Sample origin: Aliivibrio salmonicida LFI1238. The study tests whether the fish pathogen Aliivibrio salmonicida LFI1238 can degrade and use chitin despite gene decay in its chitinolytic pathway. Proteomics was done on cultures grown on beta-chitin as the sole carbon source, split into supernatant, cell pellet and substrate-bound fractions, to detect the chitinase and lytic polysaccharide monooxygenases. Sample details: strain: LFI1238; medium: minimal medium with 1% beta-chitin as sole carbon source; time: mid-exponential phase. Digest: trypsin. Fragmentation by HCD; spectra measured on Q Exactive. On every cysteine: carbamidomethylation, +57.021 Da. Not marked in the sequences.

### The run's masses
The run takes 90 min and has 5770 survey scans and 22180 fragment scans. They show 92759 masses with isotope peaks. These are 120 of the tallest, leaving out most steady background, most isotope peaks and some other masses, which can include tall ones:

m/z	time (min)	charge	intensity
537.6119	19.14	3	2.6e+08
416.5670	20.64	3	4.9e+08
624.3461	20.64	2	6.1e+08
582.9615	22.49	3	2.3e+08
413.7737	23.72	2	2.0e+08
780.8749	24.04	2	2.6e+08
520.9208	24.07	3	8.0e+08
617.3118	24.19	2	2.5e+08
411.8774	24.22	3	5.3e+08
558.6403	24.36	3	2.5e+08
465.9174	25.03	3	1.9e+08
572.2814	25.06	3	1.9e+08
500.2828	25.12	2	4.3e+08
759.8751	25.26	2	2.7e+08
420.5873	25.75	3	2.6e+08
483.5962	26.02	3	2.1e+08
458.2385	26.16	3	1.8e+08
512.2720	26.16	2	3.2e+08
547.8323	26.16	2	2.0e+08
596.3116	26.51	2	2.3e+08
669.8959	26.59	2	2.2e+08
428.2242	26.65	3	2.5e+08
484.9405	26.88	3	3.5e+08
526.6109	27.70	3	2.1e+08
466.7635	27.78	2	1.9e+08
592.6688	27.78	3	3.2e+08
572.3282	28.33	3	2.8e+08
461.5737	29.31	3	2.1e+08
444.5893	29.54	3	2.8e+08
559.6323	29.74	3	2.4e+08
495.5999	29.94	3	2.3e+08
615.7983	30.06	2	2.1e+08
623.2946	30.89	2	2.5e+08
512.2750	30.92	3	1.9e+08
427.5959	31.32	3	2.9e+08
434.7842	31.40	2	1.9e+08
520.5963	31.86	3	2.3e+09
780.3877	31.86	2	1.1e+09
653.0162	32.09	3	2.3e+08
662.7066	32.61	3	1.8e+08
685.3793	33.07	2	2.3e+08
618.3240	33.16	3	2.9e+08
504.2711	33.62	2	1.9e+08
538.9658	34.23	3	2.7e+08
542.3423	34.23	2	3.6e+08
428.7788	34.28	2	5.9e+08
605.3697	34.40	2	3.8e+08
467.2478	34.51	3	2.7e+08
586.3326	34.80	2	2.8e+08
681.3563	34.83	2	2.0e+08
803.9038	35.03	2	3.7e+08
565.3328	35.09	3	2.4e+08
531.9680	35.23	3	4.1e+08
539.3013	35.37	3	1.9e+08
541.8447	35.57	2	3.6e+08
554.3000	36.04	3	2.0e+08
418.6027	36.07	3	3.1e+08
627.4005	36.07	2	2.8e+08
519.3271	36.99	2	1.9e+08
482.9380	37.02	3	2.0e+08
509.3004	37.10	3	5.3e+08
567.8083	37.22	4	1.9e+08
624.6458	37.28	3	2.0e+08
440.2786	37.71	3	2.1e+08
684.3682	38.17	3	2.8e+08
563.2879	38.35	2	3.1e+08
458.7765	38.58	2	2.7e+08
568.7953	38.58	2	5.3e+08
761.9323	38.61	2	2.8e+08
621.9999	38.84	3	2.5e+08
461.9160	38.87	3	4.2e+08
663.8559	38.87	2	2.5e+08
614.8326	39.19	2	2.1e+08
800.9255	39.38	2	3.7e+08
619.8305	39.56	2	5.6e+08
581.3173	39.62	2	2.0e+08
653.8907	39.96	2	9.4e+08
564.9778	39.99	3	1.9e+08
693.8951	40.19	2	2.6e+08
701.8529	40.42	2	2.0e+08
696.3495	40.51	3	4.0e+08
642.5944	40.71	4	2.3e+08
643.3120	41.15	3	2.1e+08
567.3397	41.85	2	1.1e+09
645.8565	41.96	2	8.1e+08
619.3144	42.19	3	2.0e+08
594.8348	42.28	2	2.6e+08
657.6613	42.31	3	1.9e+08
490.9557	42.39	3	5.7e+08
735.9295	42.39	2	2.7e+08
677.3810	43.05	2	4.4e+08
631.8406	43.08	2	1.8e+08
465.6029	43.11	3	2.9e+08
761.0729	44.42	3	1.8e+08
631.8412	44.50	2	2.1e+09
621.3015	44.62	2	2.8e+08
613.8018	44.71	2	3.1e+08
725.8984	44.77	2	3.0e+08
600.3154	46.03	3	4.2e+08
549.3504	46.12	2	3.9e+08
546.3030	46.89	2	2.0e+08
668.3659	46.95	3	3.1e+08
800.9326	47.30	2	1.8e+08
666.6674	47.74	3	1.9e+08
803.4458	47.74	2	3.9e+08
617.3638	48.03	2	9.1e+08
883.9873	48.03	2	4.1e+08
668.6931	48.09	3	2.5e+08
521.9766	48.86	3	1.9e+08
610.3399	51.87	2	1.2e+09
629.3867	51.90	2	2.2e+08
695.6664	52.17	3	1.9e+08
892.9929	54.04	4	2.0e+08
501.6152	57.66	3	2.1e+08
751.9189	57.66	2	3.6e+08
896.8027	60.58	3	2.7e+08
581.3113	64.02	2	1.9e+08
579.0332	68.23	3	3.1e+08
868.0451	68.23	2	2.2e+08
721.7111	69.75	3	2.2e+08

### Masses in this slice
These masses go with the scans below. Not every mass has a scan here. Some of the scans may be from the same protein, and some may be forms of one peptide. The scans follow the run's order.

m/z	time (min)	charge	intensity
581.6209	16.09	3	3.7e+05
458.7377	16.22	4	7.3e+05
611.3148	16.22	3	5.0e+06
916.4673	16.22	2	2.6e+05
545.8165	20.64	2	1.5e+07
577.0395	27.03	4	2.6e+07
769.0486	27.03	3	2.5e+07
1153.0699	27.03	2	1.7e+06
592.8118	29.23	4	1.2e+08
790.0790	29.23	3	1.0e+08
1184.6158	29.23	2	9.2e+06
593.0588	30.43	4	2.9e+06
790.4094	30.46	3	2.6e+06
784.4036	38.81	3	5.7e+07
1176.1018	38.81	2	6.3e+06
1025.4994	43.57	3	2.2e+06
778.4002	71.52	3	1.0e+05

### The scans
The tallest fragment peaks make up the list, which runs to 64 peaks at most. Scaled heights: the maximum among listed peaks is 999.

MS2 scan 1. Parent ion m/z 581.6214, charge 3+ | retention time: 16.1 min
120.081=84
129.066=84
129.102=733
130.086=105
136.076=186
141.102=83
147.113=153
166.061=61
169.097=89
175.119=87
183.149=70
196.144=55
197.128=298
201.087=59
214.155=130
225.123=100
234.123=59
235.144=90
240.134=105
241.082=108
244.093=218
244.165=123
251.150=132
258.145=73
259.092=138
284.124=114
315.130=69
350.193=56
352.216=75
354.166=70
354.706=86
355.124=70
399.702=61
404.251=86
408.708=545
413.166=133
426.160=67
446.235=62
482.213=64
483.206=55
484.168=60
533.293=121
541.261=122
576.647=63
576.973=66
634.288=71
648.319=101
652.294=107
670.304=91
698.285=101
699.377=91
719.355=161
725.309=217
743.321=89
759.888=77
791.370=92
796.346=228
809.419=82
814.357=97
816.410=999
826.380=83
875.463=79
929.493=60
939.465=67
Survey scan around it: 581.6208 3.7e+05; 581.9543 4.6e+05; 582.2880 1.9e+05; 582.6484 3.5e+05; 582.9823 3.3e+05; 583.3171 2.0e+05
Marked peaks: y1 (147.113); y3 (404.251); y4 (533.293); y5 (648.319); y6 (719.355); y7 (816.410); y7++ (408.708); y8 (929.493); b7 (743.321); b8 (814.357); y1-H2O (129.102); y1-NH3 (130.086); y2-H2O (258.145); y7-H2O++ (399.702); b2-NH3 (225.123); b3-NH3 (354.166); b4-NH3 (483.206); b7-H2O (725.309); b8-H2O (796.346); a2 (214.155); AG internal (129.066); PA-CO internal (141.102); PA internal (169.097); EA internal (201.087); EE-H2O internal (241.082); AGD internal (244.093); EE internal (259.092); PAD internal (284.124); AGDA internal (315.130); PADE internal (413.166); PADEK internal (541.261); PADEKE internal (670.304)
What it could be:
#1 QIEEAGDALPADEKEK 99%
From: Chaperone protein DnaK (dnaK, B6EKA1)

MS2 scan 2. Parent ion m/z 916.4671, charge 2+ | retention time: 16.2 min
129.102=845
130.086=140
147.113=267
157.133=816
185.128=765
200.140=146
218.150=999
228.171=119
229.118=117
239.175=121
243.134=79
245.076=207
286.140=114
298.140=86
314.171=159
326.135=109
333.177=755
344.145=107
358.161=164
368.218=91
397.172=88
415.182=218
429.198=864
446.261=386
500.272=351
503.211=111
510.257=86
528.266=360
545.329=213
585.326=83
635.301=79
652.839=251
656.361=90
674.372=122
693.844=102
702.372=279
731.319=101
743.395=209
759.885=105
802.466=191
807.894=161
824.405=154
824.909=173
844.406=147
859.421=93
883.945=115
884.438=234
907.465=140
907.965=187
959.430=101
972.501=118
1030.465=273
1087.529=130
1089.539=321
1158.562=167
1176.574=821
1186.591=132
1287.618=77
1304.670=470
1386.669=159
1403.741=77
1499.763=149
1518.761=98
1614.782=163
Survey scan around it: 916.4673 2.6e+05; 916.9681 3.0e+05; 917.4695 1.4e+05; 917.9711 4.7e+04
Marked peaks: y1 (147.113); y2 (218.150); y3 (333.177); y4 (446.261); y5 (545.329); y6 (674.372); y7 (802.466); y10 (1089.539); y11 (1176.574); y12 (1304.670); y12++ (652.839); y13 (1403.741); y13++ (702.372); y14 (1518.761); y14++ (759.885); y15++ (824.405); b2 (185.128); b3 (314.171); b4 (429.198); b5 (528.266); b6 (656.361); b7 (743.395); b10 (1030.465); b11 (1158.562); b13 (1386.669); b13++ (693.844); b14 (1499.763); b15 (1614.782); b15++ (807.894); y1-H2O (129.102); y1-NH3 (130.086); y2-H2O (200.140); b5-H2O (510.257); b12-H2O++ (635.301); a2 (157.133); a5 (500.272); prec-H2O++ (907.465); VK internal (228.171); EV internal (229.118); LE internal (243.134); ED internal (245.076); EDV-H2O internal (326.135); EDV internal (344.145); LED internal (358.161); y15++ iso1 (824.909); prec-H2O++ iso1 (907.965)
What it could be:
#1 ALEDVKSGDDKEVIDAK 99%
From: Chaperone protein DnaK (dnaK, B6EKA1)

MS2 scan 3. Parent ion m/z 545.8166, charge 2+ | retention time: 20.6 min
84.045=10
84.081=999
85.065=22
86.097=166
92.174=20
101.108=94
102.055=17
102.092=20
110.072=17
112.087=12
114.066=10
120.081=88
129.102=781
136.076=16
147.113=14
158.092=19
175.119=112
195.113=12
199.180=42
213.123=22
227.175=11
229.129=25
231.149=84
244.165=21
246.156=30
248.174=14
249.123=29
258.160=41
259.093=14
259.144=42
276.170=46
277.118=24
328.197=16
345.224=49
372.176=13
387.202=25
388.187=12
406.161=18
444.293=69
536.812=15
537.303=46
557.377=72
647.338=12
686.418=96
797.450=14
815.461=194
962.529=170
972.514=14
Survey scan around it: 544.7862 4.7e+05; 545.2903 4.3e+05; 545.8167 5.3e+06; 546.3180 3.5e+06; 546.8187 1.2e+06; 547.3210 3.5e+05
Marked peaks: y1 (175.119); y2 (246.156); y3 (345.224); y4 (444.293); y5 (557.377); y6 (686.418); y7 (815.461); y8 (962.529); b2 (276.170); b5 (647.338); y1-NH3 (158.092); y2-NH3 (229.129); y3-NH3 (328.197); y7-H2O (797.450); b2-H2O (258.160); b2-NH3 (259.144); b3-H2O (387.202); b3-NH3 (388.187); a1 (101.108); a2 (248.174); prec-H2O++ (536.812); prec-NH3++ (537.303); EEL internal (372.176); FEE internal (406.161); immonium E-H2O (84.045); immonium K-NH3 (84.081); immonium L/I (86.097); immonium E (102.055); immonium R-NH3 (112.087); immonium F (120.081)
What it could be:
#1 KFEELVVAR 99%
From: Chaperone protein DnaK (dnaK, B6EKA1)

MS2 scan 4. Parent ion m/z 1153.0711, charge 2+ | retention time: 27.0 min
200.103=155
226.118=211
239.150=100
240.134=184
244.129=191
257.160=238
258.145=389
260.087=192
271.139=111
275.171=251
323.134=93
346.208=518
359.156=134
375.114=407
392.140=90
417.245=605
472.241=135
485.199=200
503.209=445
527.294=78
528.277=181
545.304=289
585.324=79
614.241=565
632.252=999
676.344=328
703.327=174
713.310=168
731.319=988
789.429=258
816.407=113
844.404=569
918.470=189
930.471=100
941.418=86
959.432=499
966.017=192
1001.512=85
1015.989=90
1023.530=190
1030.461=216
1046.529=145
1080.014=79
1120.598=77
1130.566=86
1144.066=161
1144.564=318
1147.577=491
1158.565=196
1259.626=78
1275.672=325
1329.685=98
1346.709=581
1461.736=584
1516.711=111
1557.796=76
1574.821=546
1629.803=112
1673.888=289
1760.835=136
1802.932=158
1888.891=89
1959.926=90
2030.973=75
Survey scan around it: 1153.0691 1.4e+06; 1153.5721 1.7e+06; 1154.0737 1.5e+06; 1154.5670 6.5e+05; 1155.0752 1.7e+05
Marked peaks: y2 (275.171); y3 (346.208); y4 (417.245); y5 (545.304); y6 (676.344); y7 (789.429); y8 (918.470); y9 (1046.529); y10 (1147.577); y11 (1275.672); y12 (1346.709); y13 (1461.736); y14 (1574.821); y15 (1673.888); y16 (1802.932); y17++ (966.017); y18++ (1023.530); b3 (260.087); b4 (375.114); b5 (503.209); b6 (632.252); b7 (731.319); b8 (844.404); b9 (959.432); b10 (1030.461); b11 (1158.565); b14 (1516.711); b15 (1629.803); b16 (1760.835); b17 (1888.891); b18 (1959.926); b19 (2030.973); b19++ (1015.989); b20++ (1080.014); y2-H2O (257.160); y2-NH3 (258.145); y5-NH3 (528.277); y12-NH3 (1329.685); y14-NH3 (1557.796); b5-H2O (485.199); b6-H2O (614.241); b7-H2O (713.310); b9-H2O (941.418); a7 (703.327); a8 (816.407); a11 (1130.566); prec-H2O++ (1144.066); prec-NH3++ (1144.564); QA internal (200.103); DK internal (244.129); QAA internal (271.139); DDK internal (359.156); DKEV internal (472.241)
What it could be:
#1 SGDDKEVIDAKTQELMQAAQK 99%
From: Chaperone protein DnaK (dnaK, B6EKA1)

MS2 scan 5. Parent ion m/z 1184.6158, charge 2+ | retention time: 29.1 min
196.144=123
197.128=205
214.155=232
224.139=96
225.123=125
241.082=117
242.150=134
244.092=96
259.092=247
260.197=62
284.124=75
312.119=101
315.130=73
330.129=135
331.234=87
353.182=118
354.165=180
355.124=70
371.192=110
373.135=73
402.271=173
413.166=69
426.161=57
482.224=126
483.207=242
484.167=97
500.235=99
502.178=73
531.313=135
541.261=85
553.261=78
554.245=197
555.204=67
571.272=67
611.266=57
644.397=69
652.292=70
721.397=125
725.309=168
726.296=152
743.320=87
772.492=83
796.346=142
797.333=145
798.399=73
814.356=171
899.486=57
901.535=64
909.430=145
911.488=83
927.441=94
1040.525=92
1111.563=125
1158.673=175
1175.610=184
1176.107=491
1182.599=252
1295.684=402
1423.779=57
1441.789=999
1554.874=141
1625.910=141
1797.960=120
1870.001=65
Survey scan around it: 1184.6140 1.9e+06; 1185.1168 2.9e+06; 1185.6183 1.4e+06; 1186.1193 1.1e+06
Compared with scan 1, the neutral mass is about 625.37 Da heavier. The peaks in common include scan 1's b7 and b8. Moved by the same mass, divided by the ion's charge: scan 1's y1 to 772.492 (y7 here), y4 to 1158.673 (y10 here), y7 to 1441.789 (y13 here), y7++ to 721.397 (y13++ here), y8 to 1554.874 (y14 here).
Marked peaks: y2 (260.197); y3 (331.234); y4 (402.271); y5 (531.313); y6 (644.397); y7 (772.492); y8 (901.535); y10 (1158.673); y13 (1441.789); y13++ (721.397); y14 (1554.874); y15 (1625.910); y17 (1797.960); y17++ (899.486); b2 (242.150); b3 (371.192); b4 (500.235); b5 (571.272); b7 (743.320); b8 (814.356); b9 (927.441); b21++ (1111.563); y13-H2O (1423.779); b2-H2O (224.139); b2-NH3 (225.123); b3-H2O (353.182); b3-NH3 (354.165); b4-H2O (482.224); b4-NH3 (483.207); b5-H2O (553.261); b5-NH3 (554.245); b6-NH3 (611.266); b7-H2O (725.309); b7-NH3 (726.296); b8-H2O (796.346); b8-NH3 (797.333); b9-H2O (909.430); a2 (214.155); prec-H2O++ (1175.610); prec-NH3++ (1176.107); EE-H2O internal (241.082); AGD internal (244.092); EE internal (259.092); PAD internal (284.124); EEA-H2O internal (312.119); AGDA internal (315.130); EEA internal (330.129); EAGD internal (373.135); PADE internal (413.166); PADEK internal (541.261)
What it could be:
#1 QIEEAGDALPADEKEKIEAAIK 99%
From: Chaperone protein DnaK (dnaK, B6EKA1)

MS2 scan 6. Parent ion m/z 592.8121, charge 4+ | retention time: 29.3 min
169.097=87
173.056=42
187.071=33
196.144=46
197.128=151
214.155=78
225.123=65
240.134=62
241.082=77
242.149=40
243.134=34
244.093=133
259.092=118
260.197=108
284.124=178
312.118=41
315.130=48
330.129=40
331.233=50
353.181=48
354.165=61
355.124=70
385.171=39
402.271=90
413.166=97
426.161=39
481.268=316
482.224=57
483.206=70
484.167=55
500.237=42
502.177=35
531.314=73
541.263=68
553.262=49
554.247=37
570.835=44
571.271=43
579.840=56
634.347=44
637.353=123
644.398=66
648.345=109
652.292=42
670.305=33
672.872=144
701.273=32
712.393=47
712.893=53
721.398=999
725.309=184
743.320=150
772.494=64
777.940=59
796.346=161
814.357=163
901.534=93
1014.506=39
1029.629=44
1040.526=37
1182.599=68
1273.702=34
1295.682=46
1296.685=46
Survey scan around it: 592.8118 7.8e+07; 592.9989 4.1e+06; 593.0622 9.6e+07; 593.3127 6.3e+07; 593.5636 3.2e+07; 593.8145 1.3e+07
The same neutral mass as scan 5, at another charge and at about the same time. The peaks in common include scan 5's y2, y3, y4, y5, y6, y7, y8 and y13++.
Marked peaks: y2 (260.197); y3 (331.233); y4 (402.271); y5 (531.314); y6 (644.398); y7 (772.494); y8 (901.534); y9 (1029.629); y10++ (579.840); y11 (1273.702); y11++ (637.353); y12++ (672.872); y13++ (721.398); y13+++ (481.268); y14++ (777.940); b2 (242.149); b4 (500.237); b5 (571.271); b7 (743.320); b8 (814.357); y10-H2O++ (570.835); y13-H2O++ (712.393); b2-NH3 (225.123); b3-H2O (353.181); b3-NH3 (354.165); b4-H2O (482.224); b4-NH3 (483.206); b5-H2O (553.262); b5-NH3 (554.247); b7-H2O (725.309); b8-H2O (796.346); a2 (214.155); PA internal (169.097); GD internal (173.056); DA internal (187.071); EE-H2O internal (241.082); IE internal (243.134); AGD internal (244.093); EE internal (259.092); PAD internal (284.124); EEA-H2O internal (312.118); AGDA internal (315.130); EEA internal (330.129); PADE internal (413.166); PADEK internal (541.263); PADEKE internal (670.305); y13-H2O++ iso1 (712.893)
What it could be:
#1 QIEEAGDALPADEKEKIEAAIK 99%
From: Chaperone protein DnaK (dnaK, B6EKA1)

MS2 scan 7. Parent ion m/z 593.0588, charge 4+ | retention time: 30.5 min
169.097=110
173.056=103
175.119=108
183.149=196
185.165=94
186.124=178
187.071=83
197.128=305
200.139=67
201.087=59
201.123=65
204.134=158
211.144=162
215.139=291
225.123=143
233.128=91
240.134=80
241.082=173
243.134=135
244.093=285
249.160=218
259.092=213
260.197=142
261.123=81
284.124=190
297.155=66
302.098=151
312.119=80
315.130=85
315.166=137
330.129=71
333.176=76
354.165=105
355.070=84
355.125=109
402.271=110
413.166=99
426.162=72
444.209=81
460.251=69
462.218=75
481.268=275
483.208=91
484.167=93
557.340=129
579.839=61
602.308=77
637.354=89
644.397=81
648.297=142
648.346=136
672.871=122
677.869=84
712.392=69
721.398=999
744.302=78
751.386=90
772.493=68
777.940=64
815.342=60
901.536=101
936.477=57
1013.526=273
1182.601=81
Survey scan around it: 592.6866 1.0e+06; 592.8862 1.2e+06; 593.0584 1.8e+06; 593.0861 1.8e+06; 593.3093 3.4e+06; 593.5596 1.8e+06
Relative to scan 6, this peptide measures about 0.99 Da heavier. The peaks in common include scan 6's y7, y8, y10++, y11++, y12++, y13++, y13+++ and y14++. Moved by the same mass: scan 6's b2 to 243.134, b7 to 744.302, b8 to 815.342.
Marked peaks: y2 (260.197); y4 (402.271); y6 (644.397); y7 (772.493); y8 (901.536); y10++ (579.839); y11++ (637.354); y12++ (672.871); y13++ (721.398); y13+++ (481.268); y14++ (777.940); b2 (243.134); b7 (744.302); b8 (815.342); y13-H2O++ (712.392); b2-H2O (225.123); b3-H2O (354.165); b4-H2O (483.208); a2 (215.139); AGD internal (244.093); PAD internal (284.124); EEA-H2O internal (312.119); AGDA internal (315.130); EEA internal (330.129); PADE internal (413.166); ADEK internal (444.209)
What it could be:
#1 Q[Deamidated]IEEAGDALPADEKEKIEAAIK 99%
From: Chaperone protein DnaK (dnaK, B6EKA1)

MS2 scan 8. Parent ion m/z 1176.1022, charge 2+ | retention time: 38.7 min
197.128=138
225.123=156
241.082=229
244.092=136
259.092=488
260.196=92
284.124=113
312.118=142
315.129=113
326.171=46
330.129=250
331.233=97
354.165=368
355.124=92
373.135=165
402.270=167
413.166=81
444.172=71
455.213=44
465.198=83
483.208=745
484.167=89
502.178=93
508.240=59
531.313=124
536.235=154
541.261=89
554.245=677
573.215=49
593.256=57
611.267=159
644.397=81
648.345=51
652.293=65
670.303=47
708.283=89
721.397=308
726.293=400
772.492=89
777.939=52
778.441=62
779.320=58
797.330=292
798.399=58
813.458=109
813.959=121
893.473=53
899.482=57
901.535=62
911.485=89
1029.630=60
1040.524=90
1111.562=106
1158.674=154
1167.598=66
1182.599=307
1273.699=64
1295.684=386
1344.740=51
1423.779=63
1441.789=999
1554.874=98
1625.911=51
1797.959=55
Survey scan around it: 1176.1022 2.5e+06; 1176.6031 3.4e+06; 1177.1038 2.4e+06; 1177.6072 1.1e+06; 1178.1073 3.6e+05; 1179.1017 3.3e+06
Compared with scan 5, the neutral mass is about 17.03 Da lighter. The peaks in common include scan 5's y8, y10, y13, y13++, y14, y15, y17 and y17++. Shifted by that mass: that scan's b2 to 225.123, b3 to 354.165, b4 to 483.208, b5 to 554.245, b7 to 726.293.
Marked peaks: y2 (260.196); y3 (331.233); y4 (402.270); y5 (531.313); y6 (644.397); y7 (772.492); y8 (901.535); y9 (1029.630); y10 (1158.674); y11 (1273.699); y12 (1344.740); y13 (1441.789); y13++ (721.397); y14 (1554.874); y14++ (777.939); y15 (1625.911); y15++ (813.458); y17 (1797.959); y17++ (899.482); b2 (225.123); b3 (354.165); b4 (483.208); b5 (554.245); b6 (611.267); b7 (726.293); b8 (797.330); y13-H2O (1423.779); b4-H2O (465.198); b5-H2O (536.235); b6-H2O (593.256); b7-H2O (708.283); b8-H2O (779.320); a2 (197.128); a3 (326.171); a4 (455.213); prec-NH3++ (1167.598); EE-H2O internal (241.082); AGD internal (244.092); EE internal (259.092); PAD internal (284.124); EEA-H2O internal (312.118); AGDA internal (315.129); EEA internal (330.129); EAGD internal (373.135); PADE internal (413.166); PADEK internal (541.261); PADEKE internal (670.303); y14++ iso1 (778.441); y15++ iso1 (813.959)
What it could be:
#1 [Gln->pyro-Glu]-QIEEAGDALPADEKEKIEAAIK 99%
From: Chaperone protein DnaK (dnaK, B6EKA1)

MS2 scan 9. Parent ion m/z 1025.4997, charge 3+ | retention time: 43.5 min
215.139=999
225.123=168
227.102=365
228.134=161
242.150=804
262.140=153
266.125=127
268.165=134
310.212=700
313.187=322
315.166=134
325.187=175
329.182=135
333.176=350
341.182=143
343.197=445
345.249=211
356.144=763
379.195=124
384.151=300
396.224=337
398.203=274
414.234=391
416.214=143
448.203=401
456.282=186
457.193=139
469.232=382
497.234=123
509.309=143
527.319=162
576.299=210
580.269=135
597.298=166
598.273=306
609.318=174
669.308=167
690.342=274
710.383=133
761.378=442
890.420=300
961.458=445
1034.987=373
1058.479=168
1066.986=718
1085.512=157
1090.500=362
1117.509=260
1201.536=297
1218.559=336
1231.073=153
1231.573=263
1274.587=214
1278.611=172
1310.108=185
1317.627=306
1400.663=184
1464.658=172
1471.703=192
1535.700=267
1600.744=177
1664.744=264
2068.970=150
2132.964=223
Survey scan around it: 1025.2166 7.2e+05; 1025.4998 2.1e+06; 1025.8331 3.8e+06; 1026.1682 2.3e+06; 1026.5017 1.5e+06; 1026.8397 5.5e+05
Marked peaks: y2 (262.140); y3 (333.176); y4 (448.203); y5 (576.299); y6 (690.342); y7 (761.378); y8 (890.420); y9 (961.458); y10 (1090.500); y11 (1218.559); y12 (1317.627); y13 (1464.658); y14 (1535.700); y15 (1664.744); y19 (2132.964); y19++ (1066.986); y20++ (1117.509); y23++ (1231.073); y24++ (1274.587); y25++ (1310.108); b2 (215.139); b4 (456.282); b5 (527.319); y3-H2O (315.166); y11-NH3 (1201.536); y13-CH4SO (1400.663); y14-CH4SO (1471.703); y15-CH4SO (1600.744); y19-CH4SO (2068.970); y19-CH4SO++ (1034.987); y19-NH3++ (1058.479); y20-CH4SO++ (1085.512); b3-H2O (310.212); b5-H2O (509.309); b8-H2O (710.383); PE internal (227.102); VQ internal (228.134); IQ internal (242.150); IQA internal (313.187); TIQ-H2O internal (325.187); GGLT internal (329.182); TIQ internal (343.197); PEE internal (356.144); TIQA internal (414.234); TPEE internal (457.193); PEEI internal (469.232); PEEIE internal (598.273); PEEIEA internal (669.308); y23++ iso1 (1231.573)
What it could be:
#1 ITIQASGGLTPEEIEAM[Oxidation]VQEAEANKDADK 99%
From: Chaperone protein DnaK (dnaK, B6EKA1)

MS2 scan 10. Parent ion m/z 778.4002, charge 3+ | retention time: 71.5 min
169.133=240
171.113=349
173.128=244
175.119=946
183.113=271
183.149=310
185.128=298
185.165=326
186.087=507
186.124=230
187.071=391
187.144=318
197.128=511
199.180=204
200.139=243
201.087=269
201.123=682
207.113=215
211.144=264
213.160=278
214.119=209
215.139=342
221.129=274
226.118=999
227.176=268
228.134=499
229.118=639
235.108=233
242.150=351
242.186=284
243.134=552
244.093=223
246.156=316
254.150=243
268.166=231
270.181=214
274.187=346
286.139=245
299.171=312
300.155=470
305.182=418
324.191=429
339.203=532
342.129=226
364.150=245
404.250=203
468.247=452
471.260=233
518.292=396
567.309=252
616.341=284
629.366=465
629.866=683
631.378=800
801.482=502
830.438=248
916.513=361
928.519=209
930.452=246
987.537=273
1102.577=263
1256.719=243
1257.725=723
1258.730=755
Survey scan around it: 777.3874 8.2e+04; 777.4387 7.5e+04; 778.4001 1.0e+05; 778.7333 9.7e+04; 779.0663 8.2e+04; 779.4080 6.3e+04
Marked peaks: y3 (305.182); y4 (404.250); y5 (518.292); y6 (631.378); y8 (801.482); y9 (916.513); y10 (987.537); y11 (1102.577); y2-H2O (200.139); y2-NH3 (201.123); y16-H2O++ (830.438)
What it could be:
#1 GMPQIEVTFDLDADGILNVSAK 90%
From: Chaperone protein DnaK (dnaK, B6EKA1)

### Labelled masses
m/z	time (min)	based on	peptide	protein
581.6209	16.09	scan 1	QIEEAGDALPADEKEK	dnaK
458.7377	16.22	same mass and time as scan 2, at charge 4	ALEDVKSGDDKEVIDAK	dnaK
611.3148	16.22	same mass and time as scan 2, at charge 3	ALEDVKSGDDKEVIDAK	dnaK
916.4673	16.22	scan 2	ALEDVKSGDDKEVIDAK	dnaK
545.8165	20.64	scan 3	KFEELVVAR	dnaK
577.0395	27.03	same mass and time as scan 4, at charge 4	SGDDKEVIDAKTQELMQAAQK	dnaK
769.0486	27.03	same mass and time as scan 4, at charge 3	SGDDKEVIDAKTQELMQAAQK	dnaK
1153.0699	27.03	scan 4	SGDDKEVIDAKTQELMQAAQK	dnaK
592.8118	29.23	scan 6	QIEEAGDALPADEKEKIEAAIK	dnaK
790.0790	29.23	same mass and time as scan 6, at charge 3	QIEEAGDALPADEKEKIEAAIK	dnaK
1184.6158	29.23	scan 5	QIEEAGDALPADEKEKIEAAIK	dnaK
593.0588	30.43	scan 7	Q[Deamidated]IEEAGDALPADEKEKIEAAIK	dnaK
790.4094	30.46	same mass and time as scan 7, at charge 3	Q[Deamidated]IEEAGDALPADEKEKIEAAIK	dnaK
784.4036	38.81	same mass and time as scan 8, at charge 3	[Gln->pyro-Glu]-QIEEAGDALPADEKEKIEAAIK	dnaK
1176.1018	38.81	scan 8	[Gln->pyro-Glu]-QIEEAGDALPADEKEKIEAAIK	dnaK
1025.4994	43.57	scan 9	ITIQASGGLTPEEIEAM[Oxidation]VQEAEANKDADK	dnaK
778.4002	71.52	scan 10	GMPQIEVTFDLDADGILNVSAK	dnaK

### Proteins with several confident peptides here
- Scans 1, 2, 3, 4, 5, 6, 7, 8, 9 and 10: 7 peptides of Chaperone protein DnaK (dnaK, B6EKA1). These scans cover residues 467-488, 498-535 and 548-596 of its 633 residues.